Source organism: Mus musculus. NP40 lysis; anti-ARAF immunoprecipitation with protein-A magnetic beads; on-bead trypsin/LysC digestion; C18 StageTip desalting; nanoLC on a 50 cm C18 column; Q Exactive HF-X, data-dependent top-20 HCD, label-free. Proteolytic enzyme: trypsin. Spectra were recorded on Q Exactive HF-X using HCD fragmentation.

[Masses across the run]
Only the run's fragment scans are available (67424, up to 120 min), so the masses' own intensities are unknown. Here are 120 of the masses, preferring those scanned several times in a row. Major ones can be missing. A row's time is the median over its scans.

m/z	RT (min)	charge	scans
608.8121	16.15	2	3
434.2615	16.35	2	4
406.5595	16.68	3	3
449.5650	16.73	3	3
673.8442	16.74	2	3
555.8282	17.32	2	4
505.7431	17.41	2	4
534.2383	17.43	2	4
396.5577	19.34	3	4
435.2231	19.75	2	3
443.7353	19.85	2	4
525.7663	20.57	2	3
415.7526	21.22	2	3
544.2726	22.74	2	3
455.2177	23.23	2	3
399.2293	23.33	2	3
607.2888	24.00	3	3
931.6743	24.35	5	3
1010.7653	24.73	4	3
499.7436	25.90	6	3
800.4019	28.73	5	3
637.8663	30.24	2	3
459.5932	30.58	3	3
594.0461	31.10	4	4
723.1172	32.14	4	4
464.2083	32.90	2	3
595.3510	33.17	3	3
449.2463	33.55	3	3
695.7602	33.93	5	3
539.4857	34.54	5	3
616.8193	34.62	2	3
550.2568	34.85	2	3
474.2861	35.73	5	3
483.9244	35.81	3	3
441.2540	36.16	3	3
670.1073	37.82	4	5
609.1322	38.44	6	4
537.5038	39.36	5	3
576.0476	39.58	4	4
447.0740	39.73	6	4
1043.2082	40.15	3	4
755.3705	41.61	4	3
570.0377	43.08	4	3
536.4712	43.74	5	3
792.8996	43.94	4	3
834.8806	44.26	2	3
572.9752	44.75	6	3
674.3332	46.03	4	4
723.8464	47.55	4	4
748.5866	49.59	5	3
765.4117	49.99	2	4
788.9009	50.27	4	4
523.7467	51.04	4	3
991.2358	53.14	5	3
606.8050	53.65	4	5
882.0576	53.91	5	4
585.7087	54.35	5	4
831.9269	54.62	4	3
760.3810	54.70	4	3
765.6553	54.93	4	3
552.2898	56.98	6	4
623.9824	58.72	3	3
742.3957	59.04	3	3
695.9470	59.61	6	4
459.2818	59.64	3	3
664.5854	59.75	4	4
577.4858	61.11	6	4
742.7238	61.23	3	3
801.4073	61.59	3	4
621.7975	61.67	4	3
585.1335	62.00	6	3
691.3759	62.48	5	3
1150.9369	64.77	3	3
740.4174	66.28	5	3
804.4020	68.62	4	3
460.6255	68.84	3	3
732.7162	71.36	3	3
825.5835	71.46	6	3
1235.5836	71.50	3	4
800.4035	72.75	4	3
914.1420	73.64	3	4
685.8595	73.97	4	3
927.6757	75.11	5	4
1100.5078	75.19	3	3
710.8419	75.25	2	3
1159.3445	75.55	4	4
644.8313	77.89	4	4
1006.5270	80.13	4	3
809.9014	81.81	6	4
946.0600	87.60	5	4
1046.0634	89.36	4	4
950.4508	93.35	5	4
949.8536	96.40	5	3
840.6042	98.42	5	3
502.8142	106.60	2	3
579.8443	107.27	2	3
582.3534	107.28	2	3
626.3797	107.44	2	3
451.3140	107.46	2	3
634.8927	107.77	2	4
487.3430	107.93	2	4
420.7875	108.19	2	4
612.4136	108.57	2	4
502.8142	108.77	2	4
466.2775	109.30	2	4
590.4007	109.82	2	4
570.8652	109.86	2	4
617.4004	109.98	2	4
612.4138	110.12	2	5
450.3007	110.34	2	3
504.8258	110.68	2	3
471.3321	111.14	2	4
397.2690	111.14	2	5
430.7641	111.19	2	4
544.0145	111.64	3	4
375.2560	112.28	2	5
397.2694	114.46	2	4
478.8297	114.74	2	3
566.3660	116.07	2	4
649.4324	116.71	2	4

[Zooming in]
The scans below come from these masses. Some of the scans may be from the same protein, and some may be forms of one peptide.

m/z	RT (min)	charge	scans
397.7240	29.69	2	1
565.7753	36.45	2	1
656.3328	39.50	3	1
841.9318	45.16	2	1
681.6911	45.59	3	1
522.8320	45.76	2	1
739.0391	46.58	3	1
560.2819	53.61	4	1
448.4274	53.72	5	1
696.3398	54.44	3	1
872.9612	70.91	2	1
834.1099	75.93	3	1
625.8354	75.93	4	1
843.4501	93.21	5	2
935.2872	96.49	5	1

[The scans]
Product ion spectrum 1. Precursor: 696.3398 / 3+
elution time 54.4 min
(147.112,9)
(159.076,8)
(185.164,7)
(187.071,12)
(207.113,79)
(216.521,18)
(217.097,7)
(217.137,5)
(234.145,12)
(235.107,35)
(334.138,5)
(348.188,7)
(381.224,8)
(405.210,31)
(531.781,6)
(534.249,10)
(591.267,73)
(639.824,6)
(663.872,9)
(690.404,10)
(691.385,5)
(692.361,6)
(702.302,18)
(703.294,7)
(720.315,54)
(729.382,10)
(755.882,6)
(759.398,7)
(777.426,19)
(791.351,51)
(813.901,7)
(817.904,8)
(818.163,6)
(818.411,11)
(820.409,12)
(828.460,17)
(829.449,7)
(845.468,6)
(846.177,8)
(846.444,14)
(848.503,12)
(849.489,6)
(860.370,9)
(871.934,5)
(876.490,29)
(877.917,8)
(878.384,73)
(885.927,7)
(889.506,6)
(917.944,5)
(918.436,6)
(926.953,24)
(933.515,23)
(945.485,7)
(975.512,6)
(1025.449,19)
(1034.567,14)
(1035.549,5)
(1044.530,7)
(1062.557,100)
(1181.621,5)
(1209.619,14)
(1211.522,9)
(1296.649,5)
Candidate: SFVTRVSVGEFSAEGEGNSK, 0.99
Assigned peaks: 147.112 = y1, 159.076 = internal-SA, 187.071 = internal-GE, 207.113 = a2, 217.097 = b2-H2O, 234.145 = y2, 235.107 = b2, 334.138 = internal-GEF, 348.188 = y3, 405.210 = y4, 531.781 = b10 2+, 534.249 = y5, 591.267 = y6, 639.824 = b12-H2O 2+, 702.302 = y7-H2O, 703.294 = y7-NH3, 720.315 = y7, 777.426 = b7, 791.351 = y8, 848.503 = a8, 860.370 = y9-H2O, 876.490 = b8, 878.384 = y9, 917.944 = y18-H2O 2+, 918.436 = b18-H2O 2+, 926.953 = y18 2+, 933.515 = b9, 1025.449 = y10, 1034.567 = a10, 1044.530 = b10-H2O, 1062.557 = b10, 1181.621 = a11, 1209.619 = b11, 1211.522 = y12, 1296.649 = b12

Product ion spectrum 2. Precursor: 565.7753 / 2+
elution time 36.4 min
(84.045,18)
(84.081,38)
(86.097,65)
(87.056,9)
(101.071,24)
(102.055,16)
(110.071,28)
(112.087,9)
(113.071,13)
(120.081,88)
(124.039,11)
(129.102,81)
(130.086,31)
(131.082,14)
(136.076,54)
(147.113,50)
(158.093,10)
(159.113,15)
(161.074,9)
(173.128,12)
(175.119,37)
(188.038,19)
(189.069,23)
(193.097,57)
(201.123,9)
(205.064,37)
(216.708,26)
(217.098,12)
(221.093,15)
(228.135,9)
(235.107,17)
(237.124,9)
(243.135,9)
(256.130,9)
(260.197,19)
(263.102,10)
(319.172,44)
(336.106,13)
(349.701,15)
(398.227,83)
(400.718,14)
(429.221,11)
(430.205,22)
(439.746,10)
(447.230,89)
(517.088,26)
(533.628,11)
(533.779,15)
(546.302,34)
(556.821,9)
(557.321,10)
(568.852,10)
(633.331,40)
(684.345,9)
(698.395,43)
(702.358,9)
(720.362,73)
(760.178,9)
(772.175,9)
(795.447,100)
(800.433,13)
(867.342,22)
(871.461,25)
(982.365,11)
Candidate: GM[Oxidation]MPPLNAQR, 0.85; or GMM[Oxidation]PPLNAQR, 0.05
Assigned peaks (first sequence): 84.045 = imm Q-NH3, 86.097 = imm L/I, 87.056 = imm N, 101.071 = imm Q, 112.087 = imm R-NH3, 158.093 = y1-NH3, 175.119 = y1, 205.064 = b2, 336.106 = b3, 349.701 = y6 2+, 398.227 = y7 2+, 533.779 = precursor-CH4SO 2+, 698.395 = y6, 795.447 = y7

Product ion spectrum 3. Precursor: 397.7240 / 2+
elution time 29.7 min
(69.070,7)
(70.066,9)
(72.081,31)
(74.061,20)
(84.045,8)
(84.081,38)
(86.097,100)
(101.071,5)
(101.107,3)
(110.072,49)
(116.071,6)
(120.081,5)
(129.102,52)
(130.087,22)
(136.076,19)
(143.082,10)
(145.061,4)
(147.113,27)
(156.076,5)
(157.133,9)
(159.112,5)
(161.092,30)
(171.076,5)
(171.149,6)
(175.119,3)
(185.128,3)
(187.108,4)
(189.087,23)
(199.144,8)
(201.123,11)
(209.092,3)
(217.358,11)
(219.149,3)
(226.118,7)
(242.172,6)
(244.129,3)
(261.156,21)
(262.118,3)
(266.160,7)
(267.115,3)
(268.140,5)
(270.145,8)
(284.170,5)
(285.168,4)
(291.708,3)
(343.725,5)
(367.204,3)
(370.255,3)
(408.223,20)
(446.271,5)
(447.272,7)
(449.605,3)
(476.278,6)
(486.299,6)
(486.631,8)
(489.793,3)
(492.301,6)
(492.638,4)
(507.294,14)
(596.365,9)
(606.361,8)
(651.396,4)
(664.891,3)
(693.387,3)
Candidate: TSVVFNK, 0.99
Assigned peaks: 72.081 = imm V, 74.061 = a1, 84.081 = imm K-NH3, 101.107 = imm K, 120.081 = imm F, 129.102 = y1-H2O, 130.087 = y1-NH3, 147.113 = y1, 161.092 = a2, 171.076 = b2-H2O, 189.087 = b2, 244.129 = y2-NH3, 261.156 = y2, 270.145 = b3-H2O, 408.223 = y3, 507.294 = y4, 606.361 = y5, 693.387 = y6

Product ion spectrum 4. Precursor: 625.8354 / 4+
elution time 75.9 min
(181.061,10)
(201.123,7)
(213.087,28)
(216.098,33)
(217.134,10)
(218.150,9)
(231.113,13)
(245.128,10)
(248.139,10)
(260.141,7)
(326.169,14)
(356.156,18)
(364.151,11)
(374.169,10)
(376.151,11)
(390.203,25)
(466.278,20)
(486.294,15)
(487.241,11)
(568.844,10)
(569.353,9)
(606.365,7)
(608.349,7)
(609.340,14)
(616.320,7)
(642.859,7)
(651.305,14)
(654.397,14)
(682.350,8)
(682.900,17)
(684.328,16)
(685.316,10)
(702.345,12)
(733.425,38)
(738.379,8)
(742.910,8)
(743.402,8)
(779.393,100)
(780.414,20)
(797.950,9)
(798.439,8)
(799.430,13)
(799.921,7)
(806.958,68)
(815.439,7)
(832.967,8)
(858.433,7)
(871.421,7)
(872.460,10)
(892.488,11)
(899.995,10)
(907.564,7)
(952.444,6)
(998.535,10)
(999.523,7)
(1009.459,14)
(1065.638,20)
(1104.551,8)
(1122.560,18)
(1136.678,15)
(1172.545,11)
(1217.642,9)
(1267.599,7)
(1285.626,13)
Candidate: SQSAINTWFTDLAGTKPLTHLAK, 0.90
Assigned peaks: 201.123 = y2-NH3, 216.098 = b2, 218.150 = y2, 356.156 = b4-H2O, 364.151 = internal-FTD, 374.169 = b4, 568.844 = y11 2+, 682.900 = y13 2+, 684.328 = b7-H2O, 685.316 = b7-NH3, 702.345 = b7, 733.425 = y14 2+, 797.950 = y15-H2O 2+, 798.439 = y15-NH3 2+, 806.958 = y15 2+, 899.995 = y16 2+, 907.564 = y8, 998.535 = y18-H2O 2+, 1065.638 = y10, 1136.678 = y11
Probable co-eluting peptide: LGTDPTHVMGLYPDLLPTDYRK/4 at m/z 626.32, with 466.278 = y3, 682.350 = y5, 892.488 = y7, 1122.560 = b11, 1285.626 = b12

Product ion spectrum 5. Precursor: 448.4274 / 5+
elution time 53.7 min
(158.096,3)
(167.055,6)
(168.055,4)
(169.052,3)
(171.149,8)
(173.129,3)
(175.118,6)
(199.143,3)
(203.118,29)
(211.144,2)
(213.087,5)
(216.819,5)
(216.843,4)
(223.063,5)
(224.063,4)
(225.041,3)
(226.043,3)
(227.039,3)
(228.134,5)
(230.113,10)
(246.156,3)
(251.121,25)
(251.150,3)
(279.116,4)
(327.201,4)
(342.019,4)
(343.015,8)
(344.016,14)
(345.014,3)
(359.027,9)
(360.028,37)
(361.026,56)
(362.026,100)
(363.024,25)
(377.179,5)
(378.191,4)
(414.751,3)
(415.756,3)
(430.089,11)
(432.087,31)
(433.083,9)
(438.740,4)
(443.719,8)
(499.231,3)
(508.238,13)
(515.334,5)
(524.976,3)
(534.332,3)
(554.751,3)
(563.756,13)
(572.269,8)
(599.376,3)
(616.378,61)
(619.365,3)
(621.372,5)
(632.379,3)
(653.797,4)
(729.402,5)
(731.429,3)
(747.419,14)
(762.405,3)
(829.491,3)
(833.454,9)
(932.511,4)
Candidate: GILHLSPDVYQEMEASRHR, 0.90
Assigned peaks: 175.118 = y1, 378.191 = y6 2+, 443.719 = y7 2+, 499.231 = y8-H2O 2+, 508.238 = y8 2+, 534.332 = b5, 563.756 = y9-NH3 2+, 572.269 = y9 2+, 621.372 = b6, 653.797 = y10 2+, 833.454 = b8, 932.511 = b9

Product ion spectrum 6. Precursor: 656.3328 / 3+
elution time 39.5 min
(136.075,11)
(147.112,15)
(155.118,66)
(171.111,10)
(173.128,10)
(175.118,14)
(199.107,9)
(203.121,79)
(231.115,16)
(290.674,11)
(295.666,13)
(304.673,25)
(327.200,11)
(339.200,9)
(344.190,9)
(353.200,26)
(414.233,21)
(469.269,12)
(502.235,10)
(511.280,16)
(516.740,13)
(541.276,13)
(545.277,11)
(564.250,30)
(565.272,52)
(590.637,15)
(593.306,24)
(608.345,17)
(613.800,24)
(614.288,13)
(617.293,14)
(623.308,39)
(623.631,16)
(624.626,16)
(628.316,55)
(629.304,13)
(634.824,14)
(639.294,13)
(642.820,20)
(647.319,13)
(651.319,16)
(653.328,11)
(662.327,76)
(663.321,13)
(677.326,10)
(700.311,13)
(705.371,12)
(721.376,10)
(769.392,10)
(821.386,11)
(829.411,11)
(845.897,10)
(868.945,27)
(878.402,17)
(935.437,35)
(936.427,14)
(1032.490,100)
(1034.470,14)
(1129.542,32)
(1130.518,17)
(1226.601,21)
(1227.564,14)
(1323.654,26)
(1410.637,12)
Candidate: VMPTKSPPPPGGGSLGMNSR, 0.99
Assigned peaks: 171.111 = internal-LG, 175.118 = y1, 199.107 = internal-PT, 203.121 = a2, 231.115 = b2, 327.200 = internal-PTK, 414.233 = internal-PTKS, 516.740 = y11 2+, 564.250 = y5, 565.272 = y12 2+, 593.306 = b13-H2O 2+, 613.800 = y13 2+, 623.308 = y19 3+, 653.328 = y14-H2O 2+, 662.327 = y14 2+, 821.386 = y8, 868.945 = y18 2+, 878.402 = y9, 935.437 = y10, 1032.490 = y11, 1129.542 = y12, 1226.601 = y13, 1323.654 = y14

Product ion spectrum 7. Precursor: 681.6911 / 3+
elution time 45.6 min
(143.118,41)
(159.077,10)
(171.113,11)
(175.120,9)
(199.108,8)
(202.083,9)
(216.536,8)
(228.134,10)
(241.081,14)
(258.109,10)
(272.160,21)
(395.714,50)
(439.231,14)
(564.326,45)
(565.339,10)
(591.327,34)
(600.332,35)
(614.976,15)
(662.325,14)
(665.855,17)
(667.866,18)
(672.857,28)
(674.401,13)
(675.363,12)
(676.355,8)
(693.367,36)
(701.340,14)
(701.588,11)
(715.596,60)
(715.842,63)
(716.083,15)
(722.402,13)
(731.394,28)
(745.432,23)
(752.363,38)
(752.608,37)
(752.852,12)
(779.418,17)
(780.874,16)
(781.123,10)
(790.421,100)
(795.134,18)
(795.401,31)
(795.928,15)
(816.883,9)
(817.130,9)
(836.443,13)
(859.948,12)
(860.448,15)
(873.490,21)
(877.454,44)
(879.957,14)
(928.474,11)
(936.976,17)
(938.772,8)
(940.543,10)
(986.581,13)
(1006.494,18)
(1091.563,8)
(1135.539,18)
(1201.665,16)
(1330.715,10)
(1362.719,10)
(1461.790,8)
Candidate: GINSNNLESQLQATQAARK, 0.99
Assigned peaks: 143.118 = a2, 171.113 = b2, 665.855 = y12 2+, 674.401 = y6, 722.402 = y13 2+, 745.432 = y7, 779.418 = y14 2+, 836.443 = y15 2+, 873.490 = y8, 879.957 = y16 2+, 928.474 = y17-NH3 2+, 936.976 = y17 2+, 986.581 = y9, 1201.665 = y11, 1330.715 = y12
Probable co-eluting peptide: SALVHRYLTGTYVQEESPEGGRFK/4 at m/z 681.85, with 159.077 = b2, 272.160 = b3, 564.326 = y5, 693.367 = y6, 790.421 = y7, 877.454 = y8, 940.543 = b8, 1006.494 = y9, 1135.539 = y10, 1362.719 = b12, 1461.790 = b13

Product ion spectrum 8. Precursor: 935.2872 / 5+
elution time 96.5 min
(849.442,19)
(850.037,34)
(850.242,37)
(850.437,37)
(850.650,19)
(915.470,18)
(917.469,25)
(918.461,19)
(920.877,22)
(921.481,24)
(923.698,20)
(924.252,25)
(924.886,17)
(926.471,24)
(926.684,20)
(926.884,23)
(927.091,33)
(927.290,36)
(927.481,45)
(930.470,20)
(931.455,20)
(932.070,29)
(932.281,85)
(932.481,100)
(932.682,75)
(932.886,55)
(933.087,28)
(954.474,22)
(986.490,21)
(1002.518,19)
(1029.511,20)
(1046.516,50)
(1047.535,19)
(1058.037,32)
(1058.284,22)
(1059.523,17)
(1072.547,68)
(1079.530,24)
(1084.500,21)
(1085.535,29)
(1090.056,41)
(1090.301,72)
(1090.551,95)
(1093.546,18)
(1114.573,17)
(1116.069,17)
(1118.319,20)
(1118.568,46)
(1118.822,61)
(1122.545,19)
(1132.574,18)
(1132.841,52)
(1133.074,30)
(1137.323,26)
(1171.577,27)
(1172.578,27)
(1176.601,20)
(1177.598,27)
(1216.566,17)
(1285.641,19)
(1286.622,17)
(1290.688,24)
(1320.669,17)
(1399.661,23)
Candidate: unidentified

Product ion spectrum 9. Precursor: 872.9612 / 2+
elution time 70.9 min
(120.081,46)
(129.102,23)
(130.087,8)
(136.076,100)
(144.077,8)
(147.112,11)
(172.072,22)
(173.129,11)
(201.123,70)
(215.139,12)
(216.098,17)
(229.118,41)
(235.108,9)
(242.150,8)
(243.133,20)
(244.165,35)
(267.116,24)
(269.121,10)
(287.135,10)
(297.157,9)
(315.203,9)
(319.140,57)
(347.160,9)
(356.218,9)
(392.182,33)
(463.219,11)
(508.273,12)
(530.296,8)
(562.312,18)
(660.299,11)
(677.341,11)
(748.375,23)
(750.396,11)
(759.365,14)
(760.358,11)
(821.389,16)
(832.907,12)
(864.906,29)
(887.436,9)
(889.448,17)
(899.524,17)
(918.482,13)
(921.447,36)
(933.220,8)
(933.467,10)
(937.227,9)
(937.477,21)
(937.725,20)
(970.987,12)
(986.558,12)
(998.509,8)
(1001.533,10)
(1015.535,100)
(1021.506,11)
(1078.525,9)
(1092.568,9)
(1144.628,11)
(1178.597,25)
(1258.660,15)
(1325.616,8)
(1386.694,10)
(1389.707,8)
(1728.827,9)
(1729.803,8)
Candidate: ELLMNGTSPTAEAIGLK, 0.90
Assigned peaks: 129.102 = y1-H2O, 130.087 = y1-NH3, 147.112 = y1, 215.139 = a2, 243.133 = b2, 356.218 = b3, 759.365 = b7, 899.524 = y9, 986.558 = y10, 1144.628 = y12, 1258.660 = y13, 1389.707 = y14
Probable co-eluting peptide: DLYANTVLSGGTTM[Oxidation]YPGIADRMQK/3 at m/z 873.42, with 229.118 = b2, 392.182 = b3, 463.219 = b4, 562.312 = y4, 677.341 = y5, 748.375 = y6, 918.482 = y8, 1015.535 = y9, 1178.597 = y10

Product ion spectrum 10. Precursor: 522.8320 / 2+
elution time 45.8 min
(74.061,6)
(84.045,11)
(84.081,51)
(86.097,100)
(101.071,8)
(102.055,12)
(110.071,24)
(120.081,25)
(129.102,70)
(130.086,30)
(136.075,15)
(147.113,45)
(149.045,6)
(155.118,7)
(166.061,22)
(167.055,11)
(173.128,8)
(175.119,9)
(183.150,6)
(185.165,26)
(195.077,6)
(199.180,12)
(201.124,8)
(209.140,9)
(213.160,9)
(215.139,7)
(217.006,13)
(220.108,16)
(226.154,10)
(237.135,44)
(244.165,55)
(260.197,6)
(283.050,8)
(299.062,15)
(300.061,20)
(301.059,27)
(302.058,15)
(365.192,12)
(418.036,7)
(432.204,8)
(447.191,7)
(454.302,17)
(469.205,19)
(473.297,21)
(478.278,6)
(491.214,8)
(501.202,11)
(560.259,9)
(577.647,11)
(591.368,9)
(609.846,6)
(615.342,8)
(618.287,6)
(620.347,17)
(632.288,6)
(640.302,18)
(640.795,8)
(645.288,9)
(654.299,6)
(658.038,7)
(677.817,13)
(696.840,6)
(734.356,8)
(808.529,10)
Candidate: VHQLLPLPK, 0.99
Assigned peaks: 84.045 = imm Q-NH3, 84.081 = imm K-NH3, 86.097 = imm L/I, 101.071 = imm Q, 110.071 = imm H, 129.102 = y1-H2O, 130.086 = y1-NH3, 147.113 = y1, 209.140 = a2, 226.154 = y2-H2O, 237.135 = b2, 244.165 = y2, 365.192 = b3, 454.302 = y4, 473.297 = y8 2+, 478.278 = b4, 808.529 = y7

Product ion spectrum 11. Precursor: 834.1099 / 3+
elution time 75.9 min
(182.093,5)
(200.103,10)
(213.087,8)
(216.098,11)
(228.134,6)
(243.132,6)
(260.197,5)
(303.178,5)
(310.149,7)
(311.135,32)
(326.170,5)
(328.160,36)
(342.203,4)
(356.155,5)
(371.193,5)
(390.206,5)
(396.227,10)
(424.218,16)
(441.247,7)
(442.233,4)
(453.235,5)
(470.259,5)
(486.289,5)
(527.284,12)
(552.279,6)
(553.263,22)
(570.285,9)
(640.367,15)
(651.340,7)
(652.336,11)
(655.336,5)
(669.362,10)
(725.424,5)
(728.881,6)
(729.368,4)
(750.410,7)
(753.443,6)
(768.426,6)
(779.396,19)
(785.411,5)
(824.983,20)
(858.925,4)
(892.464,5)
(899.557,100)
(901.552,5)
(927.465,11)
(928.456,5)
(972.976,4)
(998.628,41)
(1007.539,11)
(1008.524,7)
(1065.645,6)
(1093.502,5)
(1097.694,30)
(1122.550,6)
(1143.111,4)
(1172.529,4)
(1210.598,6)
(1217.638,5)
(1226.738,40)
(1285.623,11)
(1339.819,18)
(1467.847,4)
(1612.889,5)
Candidate: SQSAINTWFTDLAGTKPLTHLAK, 0.60
Assigned peaks: 216.098 = b2, 356.155 = b4-H2O, 1007.539 = y18 2+, 1008.524 = b19-NH3 2+, 1065.645 = y10, 1143.111 = y21 2+, 1612.889 = y15
Probable co-eluting peptide: QAQIEVVPSASALIIK/2 at m/z 833.99, with 200.103 = b2, 260.197 = y2, 328.160 = b3, 441.247 = b4, 570.285 = b5, 768.426 = b7, 899.557 = y9, 998.628 = y10, 1097.694 = y11, 1226.738 = y12, 1339.819 = y13

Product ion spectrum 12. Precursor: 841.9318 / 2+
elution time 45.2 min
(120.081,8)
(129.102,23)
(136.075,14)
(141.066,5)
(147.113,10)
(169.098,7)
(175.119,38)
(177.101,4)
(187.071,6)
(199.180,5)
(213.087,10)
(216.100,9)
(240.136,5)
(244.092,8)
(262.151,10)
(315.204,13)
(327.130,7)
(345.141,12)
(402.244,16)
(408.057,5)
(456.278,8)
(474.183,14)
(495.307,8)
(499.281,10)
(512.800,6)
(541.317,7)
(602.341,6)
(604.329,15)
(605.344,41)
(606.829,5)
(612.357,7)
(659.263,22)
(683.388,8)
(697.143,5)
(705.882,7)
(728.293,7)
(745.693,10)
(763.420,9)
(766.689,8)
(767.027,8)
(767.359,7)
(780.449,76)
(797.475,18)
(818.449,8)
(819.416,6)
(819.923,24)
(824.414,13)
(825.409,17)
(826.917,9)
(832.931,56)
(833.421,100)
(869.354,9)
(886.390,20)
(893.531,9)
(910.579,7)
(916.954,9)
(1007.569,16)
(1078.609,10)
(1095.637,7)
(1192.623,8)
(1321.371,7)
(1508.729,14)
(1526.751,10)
Candidate: [Acetyl]-STNENANLPAARLNR, 0.99
Assigned peaks: 169.098 = internal-PA, 175.119 = y1, 213.087 = b2-H2O, 240.136 = internal-PAA, 244.092 = internal-NE, 327.130 = b3-H2O, 345.141 = b3, 402.244 = y3, 474.183 = b4, 512.800 = y9 2+, 541.317 = y4-NH3, 605.344 = y11 2+, 612.357 = y5-NH3, 659.263 = b6, 683.388 = y6-NH3, 780.449 = y7-NH3, 797.475 = y7, 832.931 = precursor-H2O 2+, 833.421 = precursor-NH3 2+, 886.390 = b8, 893.531 = y8-NH3, 1007.569 = y9-NH3, 1078.609 = y10-NH3, 1095.637 = y10

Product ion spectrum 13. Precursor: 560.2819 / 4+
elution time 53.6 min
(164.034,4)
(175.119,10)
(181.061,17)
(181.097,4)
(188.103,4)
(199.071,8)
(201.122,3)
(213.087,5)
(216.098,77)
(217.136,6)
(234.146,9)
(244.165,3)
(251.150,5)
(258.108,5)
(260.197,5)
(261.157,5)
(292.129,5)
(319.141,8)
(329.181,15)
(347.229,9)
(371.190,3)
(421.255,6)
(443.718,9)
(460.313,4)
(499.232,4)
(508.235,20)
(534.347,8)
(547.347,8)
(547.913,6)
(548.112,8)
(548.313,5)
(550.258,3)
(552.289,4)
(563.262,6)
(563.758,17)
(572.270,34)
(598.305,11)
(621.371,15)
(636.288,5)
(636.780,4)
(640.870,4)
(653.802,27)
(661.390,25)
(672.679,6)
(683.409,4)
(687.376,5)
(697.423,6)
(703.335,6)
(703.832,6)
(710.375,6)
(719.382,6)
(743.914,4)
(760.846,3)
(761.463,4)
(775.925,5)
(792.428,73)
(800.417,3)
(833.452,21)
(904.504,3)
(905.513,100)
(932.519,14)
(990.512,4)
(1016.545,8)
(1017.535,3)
The same neutral mass as scan 5, at another charge and at about the same time. The peaks in common include that scan's b6, b8, b9, y1, y7 2+, y8 2+, y9 2+ and y10 2+.
Candidate: GILHLSPDVYQEMEASRHR, 0.99
Assigned peaks: 175.119 = y1, 421.255 = b4, 443.718 = y7 2+, 499.232 = y8-H2O 2+, 508.235 = y8 2+, 563.262 = y9-H2O 2+, 563.758 = y9-NH3 2+, 572.270 = y9 2+, 621.371 = b6, 653.802 = y10 2+, 703.335 = y11 2+, 703.832 = y11 2+ 13C, 760.846 = y12 2+, 833.452 = b8, 932.519 = b9
Probable co-eluting peptide: SQIMNSLLSK/2 at m/z 560.81, with 216.098 = b2, 234.146 = y2, 329.181 = b3, 347.229 = y3, 460.313 = y4, 547.347 = y5, 661.390 = y6, 792.428 = y7, 905.513 = y8

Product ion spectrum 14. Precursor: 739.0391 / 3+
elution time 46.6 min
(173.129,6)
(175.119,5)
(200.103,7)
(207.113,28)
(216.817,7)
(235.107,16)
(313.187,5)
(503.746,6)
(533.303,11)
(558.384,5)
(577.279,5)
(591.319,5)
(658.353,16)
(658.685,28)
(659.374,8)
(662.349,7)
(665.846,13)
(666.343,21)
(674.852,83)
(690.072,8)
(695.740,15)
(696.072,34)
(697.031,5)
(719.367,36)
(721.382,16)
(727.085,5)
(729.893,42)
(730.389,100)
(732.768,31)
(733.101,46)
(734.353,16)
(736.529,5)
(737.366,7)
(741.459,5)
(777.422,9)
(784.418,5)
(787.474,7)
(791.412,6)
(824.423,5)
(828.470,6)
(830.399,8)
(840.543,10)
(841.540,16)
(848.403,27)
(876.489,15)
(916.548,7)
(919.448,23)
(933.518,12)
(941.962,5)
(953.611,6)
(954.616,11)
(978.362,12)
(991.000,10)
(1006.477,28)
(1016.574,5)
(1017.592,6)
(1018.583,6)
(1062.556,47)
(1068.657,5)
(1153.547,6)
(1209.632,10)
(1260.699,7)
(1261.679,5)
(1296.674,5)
Compared with scan 1, the neutral mass is about 128.10 Da heavier. Shared peaks include scan 1's b2, b7, b8, b9, b10, b11 and b12. Shifted by that mass: scan 1's y4 to 533.303 (y5 here), y5 to 662.349 (y6 here), y6 to 719.367 (y7 here), y7 to 848.403 (y8 here), y8 to 919.448 (y9 here).
Candidate: SFVTRVSVGEFSAEGEGNSKK, 0.99
Assigned peaks: 207.113 = a2, 235.107 = b2, 503.746 = y10 2+, 533.303 = y5, 577.279 = y11 2+, 591.319 = b5, 662.349 = y6, 719.367 = y7, 777.422 = b7, 830.399 = y8-H2O, 848.403 = y8, 876.489 = b8, 919.448 = y9, 933.518 = b9, 991.000 = y19 2+, 1006.477 = y10, 1062.556 = b10, 1153.547 = y11, 1209.632 = b11, 1296.674 = b12

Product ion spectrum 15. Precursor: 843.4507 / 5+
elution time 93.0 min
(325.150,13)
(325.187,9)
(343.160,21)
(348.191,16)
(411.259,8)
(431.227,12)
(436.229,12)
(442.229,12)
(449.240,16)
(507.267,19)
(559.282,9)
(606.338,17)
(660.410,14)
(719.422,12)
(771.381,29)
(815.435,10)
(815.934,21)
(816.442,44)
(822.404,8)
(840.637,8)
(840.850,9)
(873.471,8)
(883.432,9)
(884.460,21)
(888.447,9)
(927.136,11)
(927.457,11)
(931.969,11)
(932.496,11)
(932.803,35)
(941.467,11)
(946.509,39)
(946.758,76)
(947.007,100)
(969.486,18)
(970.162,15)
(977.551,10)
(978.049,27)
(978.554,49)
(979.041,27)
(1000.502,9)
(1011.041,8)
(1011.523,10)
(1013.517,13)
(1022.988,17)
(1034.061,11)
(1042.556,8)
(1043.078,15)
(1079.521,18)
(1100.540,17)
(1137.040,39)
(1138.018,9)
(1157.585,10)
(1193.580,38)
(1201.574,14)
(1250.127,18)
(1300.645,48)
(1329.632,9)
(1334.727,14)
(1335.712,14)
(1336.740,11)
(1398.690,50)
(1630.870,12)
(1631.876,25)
Candidate: unknown

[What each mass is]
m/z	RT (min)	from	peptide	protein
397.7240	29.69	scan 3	TSVVFNK	Polr1h
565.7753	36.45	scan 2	GM[Oxidation]MPPLNAQR (site uncertain)	a variant or close relative of Mef2a
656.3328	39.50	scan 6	VMPTKSPPPPGGGSLGMNSR	Mef2a
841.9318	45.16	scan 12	[Acetyl]-STNENANLPAARLNR	Kpna2
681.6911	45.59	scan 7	GINSNNLESQLQATQAARK	Kpna2
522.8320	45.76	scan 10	VHQLLPLPK	Med12
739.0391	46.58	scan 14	SFVTRVSVGEFSAEGEGNSKK	Stau2
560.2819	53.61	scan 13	GILHLSPDVYQEMEASRHR	Stau2
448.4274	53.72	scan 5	GILHLSPDVYQEMEASRHR	Stau2
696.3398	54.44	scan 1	SFVTRVSVGEFSAEGEGNSK	Stau2
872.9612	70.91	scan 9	ELLMNGTSPTAEAIGLK	Stau2
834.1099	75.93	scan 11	SQSAINTWFTDLAGTKPLTHLAK (uncertain)	Med12, if the peptide is right
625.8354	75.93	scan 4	SQSAINTWFTDLAGTKPLTHLAK	Med12
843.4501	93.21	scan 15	not assigned	-
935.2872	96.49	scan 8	not assigned	-

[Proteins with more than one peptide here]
- Scans 1, 5, 9, 13 and 14: 4 peptides of Double-stranded RNA-binding protein Staufen homolog 2 (Stau2, Q8CJ67). These scans cover residues 238-258, 411-429 and 467-483 of its 570 residues.
- Scans 2 and 6: 2 peptides of Myocyte-specific enhancer factor 2A (Mef2a, Q60929) or of its close relatives.
- Scans 4 and 10: 2 peptides of Mediator of RNA polymerase II transcription subunit 12 (Med12, A2AGH6). These scans cover residues 109-131 and 1636-1644 of its 2190 residues. Scan 11 may belong here too.
- Scans 7 and 12: 2 peptides of Importin subunit alpha-1 (Kpna2, P52293). These scans cover residues 2-16 and 84-102 of its 529 residues.